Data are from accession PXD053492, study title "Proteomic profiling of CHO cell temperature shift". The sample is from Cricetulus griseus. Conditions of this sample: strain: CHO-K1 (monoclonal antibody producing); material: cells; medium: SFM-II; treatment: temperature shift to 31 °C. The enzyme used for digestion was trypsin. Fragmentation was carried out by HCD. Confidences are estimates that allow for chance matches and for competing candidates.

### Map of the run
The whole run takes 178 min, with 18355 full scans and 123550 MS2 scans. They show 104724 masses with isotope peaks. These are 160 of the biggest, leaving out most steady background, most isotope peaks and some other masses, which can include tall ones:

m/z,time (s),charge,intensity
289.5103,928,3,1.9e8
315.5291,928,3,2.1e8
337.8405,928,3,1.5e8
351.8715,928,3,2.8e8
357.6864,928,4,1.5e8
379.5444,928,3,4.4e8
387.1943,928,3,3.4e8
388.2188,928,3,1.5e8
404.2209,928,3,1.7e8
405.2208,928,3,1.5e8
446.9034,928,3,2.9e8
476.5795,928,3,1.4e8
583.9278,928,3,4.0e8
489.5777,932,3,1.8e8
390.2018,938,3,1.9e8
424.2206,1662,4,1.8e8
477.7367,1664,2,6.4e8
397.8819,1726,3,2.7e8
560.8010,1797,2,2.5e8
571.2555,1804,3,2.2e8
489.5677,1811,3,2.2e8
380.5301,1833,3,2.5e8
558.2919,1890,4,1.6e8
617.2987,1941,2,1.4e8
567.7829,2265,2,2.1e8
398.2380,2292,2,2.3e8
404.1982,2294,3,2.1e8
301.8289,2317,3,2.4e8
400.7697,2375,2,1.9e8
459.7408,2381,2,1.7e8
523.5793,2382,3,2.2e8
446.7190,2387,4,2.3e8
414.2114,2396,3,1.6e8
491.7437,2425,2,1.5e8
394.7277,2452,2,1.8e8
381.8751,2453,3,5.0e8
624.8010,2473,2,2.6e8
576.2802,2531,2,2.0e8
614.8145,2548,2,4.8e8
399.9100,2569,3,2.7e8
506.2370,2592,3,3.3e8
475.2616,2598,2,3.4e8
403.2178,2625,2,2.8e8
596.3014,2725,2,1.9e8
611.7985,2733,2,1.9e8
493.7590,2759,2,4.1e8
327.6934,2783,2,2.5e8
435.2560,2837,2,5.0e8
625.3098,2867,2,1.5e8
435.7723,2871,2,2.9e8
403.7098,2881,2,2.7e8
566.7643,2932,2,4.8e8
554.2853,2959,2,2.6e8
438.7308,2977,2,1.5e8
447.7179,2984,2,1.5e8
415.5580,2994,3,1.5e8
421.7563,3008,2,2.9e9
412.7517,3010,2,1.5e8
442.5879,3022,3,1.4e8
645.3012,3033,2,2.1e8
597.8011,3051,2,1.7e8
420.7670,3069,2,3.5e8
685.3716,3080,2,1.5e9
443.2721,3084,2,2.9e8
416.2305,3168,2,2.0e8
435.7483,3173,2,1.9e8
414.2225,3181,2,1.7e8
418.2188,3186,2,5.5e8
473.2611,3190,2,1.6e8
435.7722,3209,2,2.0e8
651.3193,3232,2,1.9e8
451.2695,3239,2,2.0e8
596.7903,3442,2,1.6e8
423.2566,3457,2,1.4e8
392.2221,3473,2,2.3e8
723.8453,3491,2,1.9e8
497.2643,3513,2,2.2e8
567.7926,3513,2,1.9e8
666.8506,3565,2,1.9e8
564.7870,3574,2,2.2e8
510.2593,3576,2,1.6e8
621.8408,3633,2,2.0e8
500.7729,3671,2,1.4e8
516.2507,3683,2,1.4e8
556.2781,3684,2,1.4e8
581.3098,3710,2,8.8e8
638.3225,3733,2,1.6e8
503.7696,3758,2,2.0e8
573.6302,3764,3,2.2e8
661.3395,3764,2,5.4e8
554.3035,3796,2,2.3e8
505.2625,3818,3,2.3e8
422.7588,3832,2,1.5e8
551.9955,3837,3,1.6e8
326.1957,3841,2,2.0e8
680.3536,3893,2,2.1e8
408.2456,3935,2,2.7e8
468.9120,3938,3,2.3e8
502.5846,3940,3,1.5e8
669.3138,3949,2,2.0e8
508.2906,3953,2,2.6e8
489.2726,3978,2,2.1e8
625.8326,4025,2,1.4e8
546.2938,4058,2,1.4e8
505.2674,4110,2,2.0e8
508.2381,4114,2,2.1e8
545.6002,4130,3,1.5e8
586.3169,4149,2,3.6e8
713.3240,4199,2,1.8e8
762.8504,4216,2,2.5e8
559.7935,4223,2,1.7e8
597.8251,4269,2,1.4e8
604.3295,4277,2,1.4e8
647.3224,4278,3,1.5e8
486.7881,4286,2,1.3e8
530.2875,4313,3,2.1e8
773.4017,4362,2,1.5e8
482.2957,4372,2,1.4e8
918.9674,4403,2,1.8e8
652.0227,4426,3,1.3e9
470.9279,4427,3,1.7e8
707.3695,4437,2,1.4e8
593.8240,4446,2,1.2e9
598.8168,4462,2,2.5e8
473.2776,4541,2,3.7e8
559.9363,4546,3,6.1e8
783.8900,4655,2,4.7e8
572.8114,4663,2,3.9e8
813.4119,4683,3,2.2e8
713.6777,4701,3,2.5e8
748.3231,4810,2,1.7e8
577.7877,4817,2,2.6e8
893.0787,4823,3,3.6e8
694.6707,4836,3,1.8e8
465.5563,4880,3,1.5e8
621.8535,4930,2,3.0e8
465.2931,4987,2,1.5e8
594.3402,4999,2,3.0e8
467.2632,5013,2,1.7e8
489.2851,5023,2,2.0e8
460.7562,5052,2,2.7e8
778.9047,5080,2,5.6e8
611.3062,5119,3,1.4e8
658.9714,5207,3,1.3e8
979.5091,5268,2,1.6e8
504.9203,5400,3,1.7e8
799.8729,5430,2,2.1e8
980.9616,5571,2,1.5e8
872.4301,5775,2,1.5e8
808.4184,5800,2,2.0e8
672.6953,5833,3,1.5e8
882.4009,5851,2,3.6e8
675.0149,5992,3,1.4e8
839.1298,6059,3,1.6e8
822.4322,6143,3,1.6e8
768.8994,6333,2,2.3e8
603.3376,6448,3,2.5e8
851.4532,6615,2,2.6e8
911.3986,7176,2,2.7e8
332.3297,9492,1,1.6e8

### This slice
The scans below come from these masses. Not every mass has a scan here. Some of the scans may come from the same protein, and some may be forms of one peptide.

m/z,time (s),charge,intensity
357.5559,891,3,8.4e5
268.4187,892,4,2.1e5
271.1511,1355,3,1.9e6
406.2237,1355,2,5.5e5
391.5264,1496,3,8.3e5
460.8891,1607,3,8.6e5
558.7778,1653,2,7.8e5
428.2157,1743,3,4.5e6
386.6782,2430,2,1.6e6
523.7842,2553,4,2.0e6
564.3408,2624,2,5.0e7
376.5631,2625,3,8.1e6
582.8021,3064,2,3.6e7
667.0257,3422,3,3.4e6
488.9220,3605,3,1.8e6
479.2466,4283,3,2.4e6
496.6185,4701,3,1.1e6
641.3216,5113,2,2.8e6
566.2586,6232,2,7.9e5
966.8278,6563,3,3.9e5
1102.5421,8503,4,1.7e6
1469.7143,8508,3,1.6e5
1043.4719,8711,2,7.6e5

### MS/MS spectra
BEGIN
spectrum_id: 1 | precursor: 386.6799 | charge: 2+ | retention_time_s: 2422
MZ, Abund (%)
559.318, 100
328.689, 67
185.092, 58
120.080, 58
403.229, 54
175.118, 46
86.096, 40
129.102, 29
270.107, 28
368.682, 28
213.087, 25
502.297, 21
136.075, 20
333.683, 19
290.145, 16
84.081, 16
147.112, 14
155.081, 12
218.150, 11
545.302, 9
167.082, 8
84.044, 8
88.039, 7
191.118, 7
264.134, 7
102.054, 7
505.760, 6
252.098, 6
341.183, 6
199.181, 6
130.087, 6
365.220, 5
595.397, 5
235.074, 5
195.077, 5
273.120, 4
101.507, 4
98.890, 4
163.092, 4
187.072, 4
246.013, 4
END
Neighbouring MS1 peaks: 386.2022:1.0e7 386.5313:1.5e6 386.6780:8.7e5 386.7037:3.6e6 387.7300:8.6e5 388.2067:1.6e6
Peptide: no reliable match

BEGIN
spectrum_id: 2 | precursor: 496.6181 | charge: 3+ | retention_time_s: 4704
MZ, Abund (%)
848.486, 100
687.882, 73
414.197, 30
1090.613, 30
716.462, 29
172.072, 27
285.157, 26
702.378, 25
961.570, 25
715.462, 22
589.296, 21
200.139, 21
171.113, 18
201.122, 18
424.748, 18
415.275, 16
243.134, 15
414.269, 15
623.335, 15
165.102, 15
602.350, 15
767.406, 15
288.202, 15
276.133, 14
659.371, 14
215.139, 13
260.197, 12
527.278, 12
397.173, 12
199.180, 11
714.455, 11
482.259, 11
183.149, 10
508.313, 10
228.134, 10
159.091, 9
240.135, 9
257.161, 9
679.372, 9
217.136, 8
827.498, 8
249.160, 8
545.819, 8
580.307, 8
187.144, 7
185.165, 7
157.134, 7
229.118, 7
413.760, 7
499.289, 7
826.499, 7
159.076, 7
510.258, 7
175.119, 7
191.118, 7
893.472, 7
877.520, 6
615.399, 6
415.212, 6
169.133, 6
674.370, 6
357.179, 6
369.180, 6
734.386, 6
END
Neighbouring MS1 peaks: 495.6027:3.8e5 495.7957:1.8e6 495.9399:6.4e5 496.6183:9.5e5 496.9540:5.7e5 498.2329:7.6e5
Peptide: IGNIEIPKDTFIK
Estimated confidence: 0.99
Source protein: Translation factor Guf1 (Guf1, A0A061IQ83)
Fragment ions: 848.486 -> y7, 687.882 -> y12++, 414.197 -> int(GNIE), 1090.613 -> y9, 172.072 -> int(GN), 285.157 -> b3, 702.378 -> int(PKDTFI), 961.570 -> y8, 589.296 -> int(PKDTF), 200.139 -> int(NI-CO), 171.113 -> b2, 424.748 -> y7++, 243.134 -> int(IE), 623.335 -> y5, 602.350 -> y10++, 659.371 -> y11++, 215.139 -> int(IE-CO), 260.197 -> y2, 527.278 -> b5, 482.259 -> b9-NH3++, 508.313 -> y4, 228.134 -> int(NI), 257.161 -> a3, 679.372 -> y12-NH3++, 545.819 -> y9++, 499.289 -> a5, 510.258 -> b5-NH3, 357.179 -> int(NIE)

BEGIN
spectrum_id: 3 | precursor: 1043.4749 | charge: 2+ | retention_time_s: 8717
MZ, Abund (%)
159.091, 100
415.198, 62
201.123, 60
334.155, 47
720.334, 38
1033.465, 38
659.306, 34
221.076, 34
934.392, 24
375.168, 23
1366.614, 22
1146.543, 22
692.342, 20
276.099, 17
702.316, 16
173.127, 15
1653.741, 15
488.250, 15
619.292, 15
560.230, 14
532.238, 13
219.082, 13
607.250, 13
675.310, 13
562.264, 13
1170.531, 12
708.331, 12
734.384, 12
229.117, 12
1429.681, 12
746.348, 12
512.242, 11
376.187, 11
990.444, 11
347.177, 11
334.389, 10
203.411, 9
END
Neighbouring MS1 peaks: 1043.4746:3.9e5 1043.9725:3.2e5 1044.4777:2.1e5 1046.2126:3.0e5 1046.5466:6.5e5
Peptide: DIWFGTPEGEFVSMGVISD
Estimated confidence: 0.99
Source protein: Malate dehydrogenase (Mdh1, G3HDQ2)
Fragment ions: 159.091 -> imm(W), 415.198 -> b3, 201.123 -> a2, 334.155 -> y3, 720.334 -> b6, 659.306 -> int(PEGEFV), 221.076 -> y2, 375.168 -> int(VSMG), 1366.614 -> y13, 692.342 -> a6, 276.099 -> int(SMG), 702.316 -> b6-H2O, 1653.741 -> b15, 619.292 -> b5, 560.230 -> int(PEGEF), 562.264 -> b4, 708.331 -> y7, 229.117 -> b2, 376.187 -> int(EFV)

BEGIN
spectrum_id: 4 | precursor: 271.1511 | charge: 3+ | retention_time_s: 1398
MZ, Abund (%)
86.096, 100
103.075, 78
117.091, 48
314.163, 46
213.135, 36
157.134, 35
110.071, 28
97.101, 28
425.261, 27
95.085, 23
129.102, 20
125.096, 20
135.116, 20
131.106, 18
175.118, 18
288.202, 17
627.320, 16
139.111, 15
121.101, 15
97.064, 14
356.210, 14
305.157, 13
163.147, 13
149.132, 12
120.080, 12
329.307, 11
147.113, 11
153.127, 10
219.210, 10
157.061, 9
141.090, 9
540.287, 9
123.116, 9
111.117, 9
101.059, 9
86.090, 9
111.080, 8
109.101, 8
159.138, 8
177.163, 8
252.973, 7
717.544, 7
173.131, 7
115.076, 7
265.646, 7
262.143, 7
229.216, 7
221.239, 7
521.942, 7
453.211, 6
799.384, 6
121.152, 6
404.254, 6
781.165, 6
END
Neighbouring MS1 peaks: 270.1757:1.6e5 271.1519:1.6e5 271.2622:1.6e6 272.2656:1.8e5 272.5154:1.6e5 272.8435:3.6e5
Peptide: AISDHIR
Estimated confidence: 0.98
Source protein: Malate dehydrogenase (Mdh1, G3HDQ2)
Fragment ions: 86.096 -> imm(L/I), 314.163 -> y5++, 213.135 -> y3++, 157.134 -> a2, 110.071 -> imm(H), 425.261 -> y3, 175.118 -> y1, 288.202 -> y2, 627.320 -> y5, 305.157 -> y5-H2O++, 540.287 -> y4, 453.211 -> int(ISDH)

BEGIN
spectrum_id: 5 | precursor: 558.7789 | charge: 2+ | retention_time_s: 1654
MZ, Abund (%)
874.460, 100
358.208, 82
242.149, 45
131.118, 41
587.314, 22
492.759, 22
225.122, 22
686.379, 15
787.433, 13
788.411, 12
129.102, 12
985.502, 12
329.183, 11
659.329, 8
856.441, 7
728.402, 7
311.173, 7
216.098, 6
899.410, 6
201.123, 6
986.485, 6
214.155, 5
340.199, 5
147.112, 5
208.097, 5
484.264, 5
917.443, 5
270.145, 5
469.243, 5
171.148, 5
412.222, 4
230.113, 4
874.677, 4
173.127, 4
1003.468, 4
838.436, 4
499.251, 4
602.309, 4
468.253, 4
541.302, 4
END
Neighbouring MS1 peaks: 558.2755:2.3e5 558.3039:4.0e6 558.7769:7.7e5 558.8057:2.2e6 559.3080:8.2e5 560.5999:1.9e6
Peptide: ISQEGPGDSVK
Estimated confidence: 0.90
Source protein: Kinesin light chain (H671_1g1516, A0A061IMU2)
Fragment ions: 129.102 -> y1-H2O, 329.183 -> b3, 659.329 -> y7, 311.173 -> b3-H2O, 899.410 -> y9-NH3, 201.123 -> b2, 147.112 -> y1, 173.127 -> a2, 1003.468 -> y10, 602.309 -> y6

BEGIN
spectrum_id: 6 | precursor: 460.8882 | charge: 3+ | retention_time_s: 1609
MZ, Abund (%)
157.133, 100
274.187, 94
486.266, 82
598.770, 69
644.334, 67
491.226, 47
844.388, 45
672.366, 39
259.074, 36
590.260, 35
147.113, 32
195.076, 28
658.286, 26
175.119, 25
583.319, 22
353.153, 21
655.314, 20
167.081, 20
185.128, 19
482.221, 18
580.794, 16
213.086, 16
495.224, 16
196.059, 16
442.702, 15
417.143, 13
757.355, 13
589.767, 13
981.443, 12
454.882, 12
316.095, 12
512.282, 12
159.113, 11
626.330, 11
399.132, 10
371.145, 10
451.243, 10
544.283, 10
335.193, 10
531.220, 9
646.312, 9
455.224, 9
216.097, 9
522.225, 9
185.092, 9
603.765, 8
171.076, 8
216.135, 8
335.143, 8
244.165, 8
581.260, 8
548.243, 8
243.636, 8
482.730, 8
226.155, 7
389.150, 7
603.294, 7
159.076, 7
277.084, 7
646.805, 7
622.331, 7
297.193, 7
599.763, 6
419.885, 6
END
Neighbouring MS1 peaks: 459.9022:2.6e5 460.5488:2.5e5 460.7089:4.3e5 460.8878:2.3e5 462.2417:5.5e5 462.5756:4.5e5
Peptide: ALTNHSVYC(cam)STK
Estimated confidence: 0.99
Source protein: L-xylulose reductase (Dcxr, G3GXD0)
Fragment ions: 157.133 -> a2, 598.770 -> y10++, 491.226 -> y8++, 844.388 -> y7, 590.260 -> y10-NH3++, 147.113 -> y1, 658.286 -> y5, 655.314 -> y11++, 185.128 -> b2, 482.221 -> y8-H2O++, 495.224 -> y4, 757.355 -> y6, 589.767 -> y10-H2O++, 981.443 -> y8, 454.882 -> precursor-H2O+++, 335.193 -> y3, 646.312 -> y11-H2O++, 548.243 -> y9++, 646.805 -> y11-NH3++

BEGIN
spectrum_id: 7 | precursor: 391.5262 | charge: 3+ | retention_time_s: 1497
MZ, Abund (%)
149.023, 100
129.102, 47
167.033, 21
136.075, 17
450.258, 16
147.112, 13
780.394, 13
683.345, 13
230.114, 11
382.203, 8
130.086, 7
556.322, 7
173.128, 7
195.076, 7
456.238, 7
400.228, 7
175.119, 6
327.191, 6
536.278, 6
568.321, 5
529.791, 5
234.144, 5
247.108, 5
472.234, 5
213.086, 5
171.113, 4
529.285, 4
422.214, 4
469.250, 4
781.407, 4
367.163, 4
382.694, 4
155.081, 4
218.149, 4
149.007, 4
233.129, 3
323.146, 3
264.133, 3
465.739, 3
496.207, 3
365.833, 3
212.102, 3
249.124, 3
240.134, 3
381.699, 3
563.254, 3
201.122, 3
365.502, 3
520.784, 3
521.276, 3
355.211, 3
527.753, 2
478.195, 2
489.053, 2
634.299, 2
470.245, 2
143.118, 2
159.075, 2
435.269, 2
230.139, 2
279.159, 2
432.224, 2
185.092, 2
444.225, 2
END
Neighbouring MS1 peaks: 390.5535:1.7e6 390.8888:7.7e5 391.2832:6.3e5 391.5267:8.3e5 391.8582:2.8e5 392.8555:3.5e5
Peptide: TQYPDVNHAK
Estimated confidence: 0.99
Source protein: Malate dehydrogenase (Mdh1, G3HDQ2)
Fragment ions: 129.102 -> y1-H2O, 136.075 -> imm(Y), 147.112 -> y1, 780.394 -> y7, 683.345 -> y6, 230.114 -> b2, 130.086 -> y1-NH3, 568.321 -> y5, 472.234 -> y8++, 213.086 -> b2-NH3, 422.214 -> int(VNHA), 469.250 -> y4, 218.149 -> y2, 323.146 -> int(NHA), 212.102 -> b2-H2O, 381.699 -> y7-H2O++, 563.254 -> int(PDVNH), 201.122 -> y2-NH3, 355.211 -> y3, 527.753 -> y9-NH3++

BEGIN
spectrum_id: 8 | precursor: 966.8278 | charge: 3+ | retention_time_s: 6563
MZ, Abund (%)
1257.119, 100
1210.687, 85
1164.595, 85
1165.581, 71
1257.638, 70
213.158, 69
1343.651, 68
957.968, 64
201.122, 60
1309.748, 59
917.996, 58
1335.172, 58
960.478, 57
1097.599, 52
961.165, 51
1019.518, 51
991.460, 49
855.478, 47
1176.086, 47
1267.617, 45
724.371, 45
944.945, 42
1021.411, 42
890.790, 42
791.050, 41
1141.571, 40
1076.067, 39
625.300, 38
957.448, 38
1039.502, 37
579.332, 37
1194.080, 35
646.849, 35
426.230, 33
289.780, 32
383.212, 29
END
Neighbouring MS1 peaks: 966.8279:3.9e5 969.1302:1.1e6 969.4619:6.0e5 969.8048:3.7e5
Peptide: EVGVYEALKDDSWLKGEFISTVQQR via the M+1 peak
Estimated confidence: 0.55
Source protein: Malate dehydrogenase (Mdh1, G3HDQ2), if the peptide is right
Fragment ions: 1257.119 -> y21++, 1164.595 -> y10, 201.122 -> a2, 1335.172 -> y23++, 960.478 -> b17++, 1176.086 -> b21-NH3++, 646.849 -> y11++

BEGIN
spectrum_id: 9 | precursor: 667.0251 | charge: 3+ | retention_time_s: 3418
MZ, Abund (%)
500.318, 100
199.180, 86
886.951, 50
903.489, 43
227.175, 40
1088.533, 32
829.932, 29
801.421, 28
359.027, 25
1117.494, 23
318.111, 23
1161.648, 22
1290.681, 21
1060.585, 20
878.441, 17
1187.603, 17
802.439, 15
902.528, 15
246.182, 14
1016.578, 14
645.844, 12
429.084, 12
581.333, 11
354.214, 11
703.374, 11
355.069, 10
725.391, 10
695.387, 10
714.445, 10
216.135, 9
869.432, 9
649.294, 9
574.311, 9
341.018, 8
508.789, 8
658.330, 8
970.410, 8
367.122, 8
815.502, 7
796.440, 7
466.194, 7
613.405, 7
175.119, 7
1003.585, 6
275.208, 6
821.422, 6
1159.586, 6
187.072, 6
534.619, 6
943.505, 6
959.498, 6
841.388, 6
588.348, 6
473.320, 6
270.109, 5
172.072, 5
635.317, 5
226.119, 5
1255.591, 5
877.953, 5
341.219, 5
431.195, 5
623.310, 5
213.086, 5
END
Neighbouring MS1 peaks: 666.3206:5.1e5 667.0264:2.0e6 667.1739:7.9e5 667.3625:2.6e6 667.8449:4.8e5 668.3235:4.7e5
Peptide: LLNGPDVETGTSTTIPQKK
Estimated confidence: 0.99
Source protein: GDT1 family protein (H671_1g1452, A0A061IPW8)
Fragment ions: 500.318 -> y4, 199.180 -> a2, 886.951 -> y17++, 227.175 -> b2, 829.932 -> y16++, 801.421 -> y15++, 1161.648 -> y11, 1290.681 -> y12, 1060.585 -> y10, 878.441 -> y17-NH3++, 902.528 -> y8, 645.844 -> y12++, 581.333 -> y11++, 354.214 -> int(PQK), 695.387 -> y13++, 714.445 -> y6, 815.502 -> y7, 613.405 -> y5, 1003.585 -> y9, 275.208 -> y2, 821.422 -> y16-NH3++, 943.505 -> y18++, 270.109 -> int(GPD), 172.072 -> int(NG), 226.119 -> int(PQ), 877.953 -> y17-H2O++, 341.219 -> b3, 213.086 -> int(PD)

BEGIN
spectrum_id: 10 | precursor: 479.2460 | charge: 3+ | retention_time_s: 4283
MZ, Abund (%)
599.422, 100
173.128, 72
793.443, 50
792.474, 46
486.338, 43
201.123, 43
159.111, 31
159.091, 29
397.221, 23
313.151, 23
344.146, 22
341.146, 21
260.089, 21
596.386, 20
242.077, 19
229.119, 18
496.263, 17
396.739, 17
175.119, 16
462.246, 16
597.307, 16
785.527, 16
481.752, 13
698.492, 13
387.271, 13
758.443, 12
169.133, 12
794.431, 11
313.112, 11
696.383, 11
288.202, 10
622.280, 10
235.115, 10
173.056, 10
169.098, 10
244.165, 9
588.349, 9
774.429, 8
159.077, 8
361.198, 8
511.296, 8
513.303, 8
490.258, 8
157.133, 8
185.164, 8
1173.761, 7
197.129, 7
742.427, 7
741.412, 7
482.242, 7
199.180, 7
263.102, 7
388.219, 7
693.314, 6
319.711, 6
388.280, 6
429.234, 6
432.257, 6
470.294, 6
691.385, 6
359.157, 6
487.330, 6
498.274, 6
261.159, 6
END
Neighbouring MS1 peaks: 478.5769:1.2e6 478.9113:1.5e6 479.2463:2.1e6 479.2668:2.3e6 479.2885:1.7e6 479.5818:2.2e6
Peptide: LDDIWPVTPHSR
Estimated confidence: 0.99
Source protein: HCLS1-associated protein X-1 (Hax1, A0A3L7IGC1)
Fragment ions: 793.443 -> y7, 201.123 -> a2, 159.091 -> imm(W), 397.221 -> y7++, 344.146 -> b3, 229.119 -> b2, 496.263 -> y4, 175.119 -> y1, 597.307 -> y5, 481.752 -> y8-NH3++, 696.383 -> y6, 490.258 -> y8++, 388.219 -> y7-H2O++
Probable second peptide in the scan: GDSVIVVLR, charge 2, m/z 479.29; its peaks: 173.056 -> b2, 260.089 -> b3, 288.202 -> y2, 359.157 -> b4, 387.271 -> y3, 486.338 -> y4, 599.422 -> y5, 698.492 -> y6, 785.527 -> y7

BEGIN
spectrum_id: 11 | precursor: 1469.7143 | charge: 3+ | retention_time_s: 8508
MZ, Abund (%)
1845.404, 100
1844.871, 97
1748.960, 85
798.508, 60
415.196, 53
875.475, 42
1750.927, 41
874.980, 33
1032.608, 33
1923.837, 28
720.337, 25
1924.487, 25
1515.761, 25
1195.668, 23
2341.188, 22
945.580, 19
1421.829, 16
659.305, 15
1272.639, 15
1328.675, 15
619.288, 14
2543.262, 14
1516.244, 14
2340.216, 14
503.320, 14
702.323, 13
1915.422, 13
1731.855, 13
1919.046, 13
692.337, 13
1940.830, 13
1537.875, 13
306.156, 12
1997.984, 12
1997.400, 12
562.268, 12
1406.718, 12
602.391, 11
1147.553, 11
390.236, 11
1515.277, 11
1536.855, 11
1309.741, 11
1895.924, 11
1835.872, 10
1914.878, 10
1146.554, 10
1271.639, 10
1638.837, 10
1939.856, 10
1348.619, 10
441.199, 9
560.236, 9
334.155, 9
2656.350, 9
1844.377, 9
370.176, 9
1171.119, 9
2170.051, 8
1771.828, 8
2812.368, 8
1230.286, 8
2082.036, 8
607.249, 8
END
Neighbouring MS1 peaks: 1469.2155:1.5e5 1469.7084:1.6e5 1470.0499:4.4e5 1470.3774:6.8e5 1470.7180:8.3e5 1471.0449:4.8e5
Relative to scan 3, the neutral mass is about 2321.19 Da heavier. Recurring here: scan 3's b3, b4, b5 and b6.
Peptide: DIWFGTPEGEFVSMGVISDGNSYGIPDDLLYSFPVVIKDK
Estimated confidence: 0.90
Source protein: Malate dehydrogenase (Mdh1, G3HDQ2)
Fragment ions: 1748.960 -> y15, 798.508 -> y7, 415.196 -> b3, 875.475 -> y15++ isotope, 874.980 -> y15++, 1032.608 -> y9, 720.337 -> b6, 1195.668 -> y10, 945.580 -> y8, 1421.829 -> y12, 659.305 -> int(PEGEFV), 619.288 -> b5, 2340.216 -> y21, 503.320 -> y4, 702.323 -> b6-H2O, 1919.046 -> y17, 692.337 -> a6, 562.268 -> b4, 602.391 -> y5, 390.236 -> y3, 1515.277 -> y28++, 1536.855 -> y13, 1271.639 -> y23++, 441.199 -> int(IPDD), 560.236 -> int(PEGEF), 334.155 -> int(WF)

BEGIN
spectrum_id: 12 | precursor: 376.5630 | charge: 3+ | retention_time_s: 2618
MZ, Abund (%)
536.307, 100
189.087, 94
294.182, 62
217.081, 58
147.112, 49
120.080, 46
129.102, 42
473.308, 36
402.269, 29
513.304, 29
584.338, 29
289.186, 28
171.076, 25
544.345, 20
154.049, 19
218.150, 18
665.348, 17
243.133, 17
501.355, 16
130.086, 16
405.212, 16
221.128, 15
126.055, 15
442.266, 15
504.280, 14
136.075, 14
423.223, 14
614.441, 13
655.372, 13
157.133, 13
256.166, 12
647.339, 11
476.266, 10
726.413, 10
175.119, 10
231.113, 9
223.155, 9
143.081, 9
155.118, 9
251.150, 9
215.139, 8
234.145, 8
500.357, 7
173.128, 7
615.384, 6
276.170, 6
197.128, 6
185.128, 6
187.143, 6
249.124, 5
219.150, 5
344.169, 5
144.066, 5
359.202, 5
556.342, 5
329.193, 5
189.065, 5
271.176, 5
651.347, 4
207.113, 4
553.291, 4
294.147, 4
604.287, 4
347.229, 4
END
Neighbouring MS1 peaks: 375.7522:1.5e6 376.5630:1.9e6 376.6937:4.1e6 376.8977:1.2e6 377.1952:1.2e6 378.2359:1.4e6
Peptide: KLEAAAAALAAK
Estimated confidence: 0.99
Source protein: Large ribosomal subunit protein uL4 (Rpl4, A0A9J7FZF7)
Fragment ions: 147.112 -> y1, 129.102 -> y1-H2O, 473.308 -> y5, 402.269 -> y4, 513.304 -> b5, 584.338 -> b6, 289.186 -> y3, 544.345 -> y6, 218.150 -> y2, 130.086 -> y1-NH3, 442.266 -> b4, 655.372 -> b7, 256.166 -> int(AAL), 726.413 -> b8, 615.384 -> y7, 556.342 -> a6, 271.176 -> y3-H2O

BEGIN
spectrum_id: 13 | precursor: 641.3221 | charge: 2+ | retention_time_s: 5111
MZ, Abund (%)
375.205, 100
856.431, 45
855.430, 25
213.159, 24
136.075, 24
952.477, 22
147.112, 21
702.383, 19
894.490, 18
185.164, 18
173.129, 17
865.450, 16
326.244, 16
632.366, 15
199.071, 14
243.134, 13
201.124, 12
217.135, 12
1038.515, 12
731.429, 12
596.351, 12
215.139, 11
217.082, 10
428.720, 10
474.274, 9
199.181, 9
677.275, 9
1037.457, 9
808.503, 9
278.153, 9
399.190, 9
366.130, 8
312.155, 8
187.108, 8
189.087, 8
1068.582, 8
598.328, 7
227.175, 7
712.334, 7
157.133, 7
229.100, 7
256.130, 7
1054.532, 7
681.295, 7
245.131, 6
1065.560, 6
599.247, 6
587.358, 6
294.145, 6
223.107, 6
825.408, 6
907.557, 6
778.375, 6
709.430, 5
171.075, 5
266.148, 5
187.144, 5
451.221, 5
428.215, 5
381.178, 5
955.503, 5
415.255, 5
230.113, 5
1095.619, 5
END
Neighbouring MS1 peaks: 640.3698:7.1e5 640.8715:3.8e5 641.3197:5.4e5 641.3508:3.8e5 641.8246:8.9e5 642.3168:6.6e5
Peptide: ESLSYDLVPMK
Estimated confidence: 0.99
Source protein: Heat shock protein 105 kDa (HSPH1, Q60446)
Fragment ions: 375.205 -> y3, 136.075 -> imm(Y), 952.477 -> y8, 147.112 -> y1, 702.383 -> y6, 865.450 -> y7, 199.071 -> b2-H2O, 217.082 -> b2, 474.274 -> y4, 677.275 -> b6-H2O, 278.153 -> y2, 399.190 -> b4-H2O, 366.130 -> int(SYD), 312.155 -> b3-H2O, 189.087 -> a2, 1065.560 -> y9, 587.358 -> y5, 451.221 -> int(SLSY)

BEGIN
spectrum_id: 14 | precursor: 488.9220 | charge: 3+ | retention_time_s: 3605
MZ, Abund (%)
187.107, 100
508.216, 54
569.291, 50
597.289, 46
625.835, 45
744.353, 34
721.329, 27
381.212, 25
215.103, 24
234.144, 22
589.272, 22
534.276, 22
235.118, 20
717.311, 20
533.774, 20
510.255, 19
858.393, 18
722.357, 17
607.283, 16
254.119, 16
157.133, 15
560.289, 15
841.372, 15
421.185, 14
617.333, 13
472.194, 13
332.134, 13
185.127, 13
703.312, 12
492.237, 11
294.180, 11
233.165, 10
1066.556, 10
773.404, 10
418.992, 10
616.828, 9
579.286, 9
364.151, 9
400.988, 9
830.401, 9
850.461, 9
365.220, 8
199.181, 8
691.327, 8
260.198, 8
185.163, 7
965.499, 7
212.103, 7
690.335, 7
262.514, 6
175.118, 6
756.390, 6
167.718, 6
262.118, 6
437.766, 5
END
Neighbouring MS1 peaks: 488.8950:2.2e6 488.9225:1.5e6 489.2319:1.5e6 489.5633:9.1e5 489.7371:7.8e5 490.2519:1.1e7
Peptide: DVIATDKEEVAFK
Estimated confidence: 0.99
Source protein: Malate dehydrogenase (Mdh1, G3HDQ2)
Fragment ions: 187.107 -> a2, 569.291 -> y10++, 597.289 -> b6-H2O, 625.835 -> y11++, 381.212 -> b4-H2O, 215.103 -> b2, 534.276 -> y9++ isotope, 533.774 -> y9++, 157.133 -> int(IA-CO), 560.289 -> y10-H2O++, 617.333 -> y11-NH3++, 185.127 -> int(IA), 492.237 -> b9-H2O++, 294.180 -> y2, 1066.556 -> y9, 616.828 -> y11-H2O++, 850.461 -> y7, 365.220 -> y3, 965.499 -> y8
Probable second peptide in the scan: HPDASVNFSEFSK, charge 3, m/z 488.90; its peaks: 234.144 -> y2, 235.118 -> b2, 421.185 -> b4, 508.216 -> b5, 510.255 -> y4, 607.283 -> b6, 721.329 -> b7, 744.353 -> y6, 858.393 -> y7

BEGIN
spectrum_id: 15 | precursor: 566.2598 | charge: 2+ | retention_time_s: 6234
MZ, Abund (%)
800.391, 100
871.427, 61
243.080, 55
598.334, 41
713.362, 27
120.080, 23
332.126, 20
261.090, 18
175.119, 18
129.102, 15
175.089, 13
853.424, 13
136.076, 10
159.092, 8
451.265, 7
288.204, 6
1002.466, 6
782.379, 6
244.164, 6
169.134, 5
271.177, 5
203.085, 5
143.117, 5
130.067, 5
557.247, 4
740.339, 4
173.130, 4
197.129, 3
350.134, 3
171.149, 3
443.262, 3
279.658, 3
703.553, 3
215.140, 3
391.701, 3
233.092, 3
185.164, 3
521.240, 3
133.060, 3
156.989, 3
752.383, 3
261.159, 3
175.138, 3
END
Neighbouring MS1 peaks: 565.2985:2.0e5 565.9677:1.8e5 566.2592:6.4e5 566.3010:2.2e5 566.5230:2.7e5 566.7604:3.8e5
Peptide: (ac)-SMASDFYLR
Estimated confidence: 0.99
Source protein: Protein mago nashi homolog 2 isoform X1 (Magohb, A0A8C2MEL4)
Fragment ions: 800.391 -> y6, 871.427 -> y7, 243.080 -> b2-H2O, 598.334 -> y4, 713.362 -> y5, 120.080 -> imm(F), 332.126 -> b3, 261.090 -> b2, 175.119 -> y1, 175.089 -> int(MA-CO), 853.424 -> y7-H2O, 136.076 -> imm(Y), 451.265 -> y3, 288.204 -> y2, 1002.466 -> y8, 782.379 -> y6-H2O, 271.177 -> y2-NH3, 203.085 -> int(MA), 557.247 -> precursor-H2O++, 350.134 -> int(SDF), 233.092 -> a2

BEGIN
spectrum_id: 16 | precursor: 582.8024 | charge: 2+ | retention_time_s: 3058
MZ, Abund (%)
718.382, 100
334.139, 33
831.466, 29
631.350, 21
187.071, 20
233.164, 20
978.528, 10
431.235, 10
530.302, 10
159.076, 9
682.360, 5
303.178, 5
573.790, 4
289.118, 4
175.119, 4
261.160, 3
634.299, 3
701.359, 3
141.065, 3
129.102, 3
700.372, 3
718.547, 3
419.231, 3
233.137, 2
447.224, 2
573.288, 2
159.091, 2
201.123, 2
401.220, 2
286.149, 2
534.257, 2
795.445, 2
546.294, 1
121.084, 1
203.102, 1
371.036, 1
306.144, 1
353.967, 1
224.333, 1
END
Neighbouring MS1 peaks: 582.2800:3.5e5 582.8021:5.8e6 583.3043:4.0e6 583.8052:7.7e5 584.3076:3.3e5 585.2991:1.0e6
Peptide: GEFISTVQQR
Estimated confidence: 0.99
Source protein: Malate dehydrogenase (Mdh1, G3HDQ2)
Fragment ions: 718.382 -> y6, 334.139 -> b3, 831.466 -> y7, 631.350 -> y5, 187.071 -> b2, 233.164 -> int(FI-CO), 978.528 -> y8, 431.235 -> y3, 530.302 -> y4, 159.076 -> a2, 303.178 -> y2, 175.119 -> y1, 261.160 -> int(FI), 701.359 -> y6-NH3, 700.372 -> y6-H2O, 419.231 -> a4, 447.224 -> b4, 201.123 -> int(IS), 286.149 -> y2-NH3, 534.257 -> b5, 306.144 -> a3

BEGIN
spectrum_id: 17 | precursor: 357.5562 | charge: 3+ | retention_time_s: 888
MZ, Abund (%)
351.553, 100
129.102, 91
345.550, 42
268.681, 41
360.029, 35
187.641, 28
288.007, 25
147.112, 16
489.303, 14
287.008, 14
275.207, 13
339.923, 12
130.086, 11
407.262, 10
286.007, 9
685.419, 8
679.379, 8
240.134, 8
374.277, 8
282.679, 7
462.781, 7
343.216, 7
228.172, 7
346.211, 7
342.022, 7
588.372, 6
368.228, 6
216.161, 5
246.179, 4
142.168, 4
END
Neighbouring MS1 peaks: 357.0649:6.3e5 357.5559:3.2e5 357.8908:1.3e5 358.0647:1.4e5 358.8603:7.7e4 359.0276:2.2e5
Peptide: EKKPVDVKK
Estimated confidence: 0.99
Source protein: Large ribosomal subunit protein uL4 (Rpl4, A0A9J7FZF7)
Fragment ions: 351.553 -> precursor-H2O+++, 129.102 -> y1-H2O, 187.641 -> y3++, 147.112 -> y1, 489.303 -> y4, 275.207 -> y2, 130.086 -> y1-NH3, 407.262 -> y7++, 685.419 -> y6, 679.379 -> b6-H2O, 240.134 -> b2-H2O, 374.277 -> y3, 282.679 -> b5-H2O++, 462.781 -> b8++, 343.216 -> y6++, 228.172 -> int(VK), 588.372 -> y5, 368.228 -> b3-H2O

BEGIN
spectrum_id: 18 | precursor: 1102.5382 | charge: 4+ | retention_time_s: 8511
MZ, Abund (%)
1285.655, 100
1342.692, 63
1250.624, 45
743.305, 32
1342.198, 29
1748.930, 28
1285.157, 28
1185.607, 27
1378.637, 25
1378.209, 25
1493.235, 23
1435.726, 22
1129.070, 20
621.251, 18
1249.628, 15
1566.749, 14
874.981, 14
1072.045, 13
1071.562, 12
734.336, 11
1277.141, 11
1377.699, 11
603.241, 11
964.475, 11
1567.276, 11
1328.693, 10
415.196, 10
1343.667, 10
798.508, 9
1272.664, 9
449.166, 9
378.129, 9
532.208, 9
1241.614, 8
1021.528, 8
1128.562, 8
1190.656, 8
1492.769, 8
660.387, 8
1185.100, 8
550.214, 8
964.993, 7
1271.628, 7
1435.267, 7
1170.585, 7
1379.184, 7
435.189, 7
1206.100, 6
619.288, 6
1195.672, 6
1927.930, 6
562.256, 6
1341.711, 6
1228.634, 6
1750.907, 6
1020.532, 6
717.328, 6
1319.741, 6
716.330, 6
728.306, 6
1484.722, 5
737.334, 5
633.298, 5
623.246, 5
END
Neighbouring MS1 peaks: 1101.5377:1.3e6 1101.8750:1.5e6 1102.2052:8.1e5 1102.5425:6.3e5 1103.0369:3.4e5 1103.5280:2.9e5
The same neutral mass as scan 11, in a different charge state and at about the same time. Recurring here: that scan's b3, b4, b5, y7, y10, y15, y15++ and y23++.
Peptide: DIWFGTPEGEFVSMGVISDGNSYGIPDDLLYSFPVVIKDK
Estimated confidence: 0.60
Source protein: Malate dehydrogenase (Mdh1, G3HDQ2), if the peptide is right
Fragment ions: 1748.930 -> y15, 1378.637 -> b12, 1378.209 -> y25++ isotope, 874.981 -> y15++, 1377.699 -> y25++, 415.196 -> b3, 798.508 -> y7, 1271.628 -> y23++, 619.288 -> b5, 1195.672 -> y10, 562.256 -> b4
Probable second peptide in the scan: TAFDDAIAELDTLNEDSYKDSTLIMQLLR, charge 3, m/z 1101.21; its peaks: 435.189 -> b4, 550.214 -> b5, 621.251 -> b6, 660.387 -> y5, 734.336 -> b7

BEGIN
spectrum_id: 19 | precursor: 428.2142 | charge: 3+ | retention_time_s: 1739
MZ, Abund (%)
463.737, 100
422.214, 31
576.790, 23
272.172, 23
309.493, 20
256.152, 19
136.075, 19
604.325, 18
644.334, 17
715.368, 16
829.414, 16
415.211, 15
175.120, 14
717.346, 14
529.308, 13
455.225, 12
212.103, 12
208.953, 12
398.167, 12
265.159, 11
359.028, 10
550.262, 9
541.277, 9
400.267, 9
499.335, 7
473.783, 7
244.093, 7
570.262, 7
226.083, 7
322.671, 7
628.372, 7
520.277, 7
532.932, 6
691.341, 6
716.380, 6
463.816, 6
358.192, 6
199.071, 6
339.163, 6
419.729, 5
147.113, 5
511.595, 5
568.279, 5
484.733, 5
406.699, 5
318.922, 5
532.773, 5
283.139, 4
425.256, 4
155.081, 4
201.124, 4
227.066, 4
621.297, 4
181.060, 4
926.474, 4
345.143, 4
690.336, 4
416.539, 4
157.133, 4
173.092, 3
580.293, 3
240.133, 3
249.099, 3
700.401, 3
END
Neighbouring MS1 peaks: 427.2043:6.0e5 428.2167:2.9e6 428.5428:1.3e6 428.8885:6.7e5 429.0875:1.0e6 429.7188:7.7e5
Peptide: QDLPNADEKPR
Estimated confidence: 0.99
Source protein: a variant or close relative of Heat shock protein 105 kDa (HSPH1, Q60446)
Fragment ions: 463.737 -> y8++, 422.214 -> precursor-H2O+++, 272.172 -> y2, 309.493 -> y8+++, 256.152 -> y4-H2O++, 644.334 -> y5, 715.368 -> y6, 829.414 -> y7, 415.211 -> y7++, 175.120 -> y1, 529.308 -> y4, 455.225 -> y8-NH3++, 212.103 -> int(PN), 398.167 -> int(PNAD), 265.159 -> y4++, 550.262 -> b5-H2O, 400.267 -> y3, 244.093 -> b2, 226.083 -> b2-H2O, 322.671 -> y5++, 520.277 -> y9++, 358.192 -> y6++, 339.163 -> b3-H2O, 568.279 -> b5, 406.699 -> y7-NH3++, 283.139 -> int(PNA), 227.066 -> b2-NH3, 621.297 -> b6-H2O, 926.474 -> y8

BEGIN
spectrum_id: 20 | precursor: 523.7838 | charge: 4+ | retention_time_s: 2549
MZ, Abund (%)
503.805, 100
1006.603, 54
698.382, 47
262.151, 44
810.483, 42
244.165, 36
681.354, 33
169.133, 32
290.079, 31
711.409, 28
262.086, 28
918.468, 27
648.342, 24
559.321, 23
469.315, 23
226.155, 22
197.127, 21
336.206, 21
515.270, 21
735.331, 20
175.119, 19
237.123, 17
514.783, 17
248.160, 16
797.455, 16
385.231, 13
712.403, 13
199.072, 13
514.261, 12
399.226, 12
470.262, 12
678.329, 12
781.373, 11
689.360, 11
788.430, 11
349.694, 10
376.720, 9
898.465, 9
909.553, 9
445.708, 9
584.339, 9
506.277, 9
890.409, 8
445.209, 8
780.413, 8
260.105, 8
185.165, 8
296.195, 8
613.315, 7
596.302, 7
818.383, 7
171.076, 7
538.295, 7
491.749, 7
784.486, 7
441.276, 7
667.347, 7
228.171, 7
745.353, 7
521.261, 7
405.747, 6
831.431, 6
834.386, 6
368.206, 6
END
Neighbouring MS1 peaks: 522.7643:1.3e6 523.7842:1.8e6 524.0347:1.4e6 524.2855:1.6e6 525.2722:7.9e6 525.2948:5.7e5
Peptide: VKELNNVC(cam)EPVVNQPKPK
Estimated confidence: 0.99
Source protein: Heat shock protein 105 kDa (HSPH1, Q60446)
Fragment ions: 503.805 -> y9++, 1006.603 -> y9, 698.382 -> b6, 810.483 -> y7, 244.165 -> y2, 681.354 -> b6-NH3, 169.133 -> int(PV-CO), 290.079 -> int(C(cam)E), 711.409 -> y6, 262.086 -> int(C(cam)E-CO), 648.342 -> y11++, 559.321 -> y10-H2O++, 469.315 -> y4, 226.155 -> y2-H2O, 197.127 -> int(PV), 336.206 -> y9+++, 797.455 -> b7, 399.226 -> b7++, 689.360 -> y12-NH3++, 349.694 -> b6++, 909.553 -> y8, 584.339 -> b5, 780.413 -> b7-NH3, 260.105 -> int(VC(cam)), 296.195 -> int(PVV), 538.295 -> int(PVVNQ), 228.171 -> b2, 405.747 -> y7++

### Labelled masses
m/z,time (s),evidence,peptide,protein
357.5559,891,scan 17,EKKPVDVKK,Rpl4
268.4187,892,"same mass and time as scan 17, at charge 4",EKKPVDVKK,Rpl4
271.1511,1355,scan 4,AISDHIR,Mdh1
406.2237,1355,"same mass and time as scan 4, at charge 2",AISDHIR,Mdh1
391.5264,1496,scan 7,TQYPDVNHAK,Mdh1
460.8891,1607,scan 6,ALTNHSVYC(cam)STK,Dcxr
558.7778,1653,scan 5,ISQEGPGDSVK,Kinesin light chain (A0A061IMU2)
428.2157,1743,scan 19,QDLPNADEKPR,a variant or close relative of HSPH1
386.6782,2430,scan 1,unassigned,-
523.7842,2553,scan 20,VKELNNVC(cam)EPVVNQPKPK,HSPH1
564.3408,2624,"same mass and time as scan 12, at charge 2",KLEAAAAALAAK,Rpl4
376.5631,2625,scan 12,KLEAAAAALAAK,Rpl4
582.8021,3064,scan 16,GEFISTVQQR,Mdh1
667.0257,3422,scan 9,LLNGPDVETGTSTTIPQKK,GDT1 family protein (A0A061IPW8)
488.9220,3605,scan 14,DVIATDKEEVAFK,Mdh1
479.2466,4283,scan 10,LDDIWPVTPHSR,Hax1
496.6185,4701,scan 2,IGNIEIPKDTFIK,Guf1
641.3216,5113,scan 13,ESLSYDLVPMK,HSPH1
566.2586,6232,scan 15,(ac)-SMASDFYLR,Magohb
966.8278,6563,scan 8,EVGVYEALKDDSWLKGEFISTVQQR via the M+1 peak (uncertain),"Mdh1, if the peptide is right"
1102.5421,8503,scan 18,DIWFGTPEGEFVSMGVISDGNSYGIPDDLLYSFPVVIKDK (uncertain),"Mdh1, if the peptide is right"
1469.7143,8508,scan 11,DIWFGTPEGEFVSMGVISDGNSYGIPDDLLYSFPVVIKDK,Mdh1
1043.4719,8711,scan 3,DIWFGTPEGEFVSMGVISD,Mdh1

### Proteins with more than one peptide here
- Scans 3, 4, 7, 11, 14 and 16: 6 peptides of Malate dehydrogenase (Mdh1, G3HDQ2). These scans cover residues 67-79, 190-199, 221-230 and 249-295 of its 334 residues. Scans 8 and 18 may belong here too.
- Scans 12 and 17: 2 peptides of Large ribosomal subunit protein uL4 (Rpl4, A0A9J7FZF7). These scans cover residues 353-364 and 380-388 of its 423 residues.
- Scans 13, 19 and 20: 3 peptides of Heat shock protein 105 kDa (HSPH1, Q60446) or of its close relatives.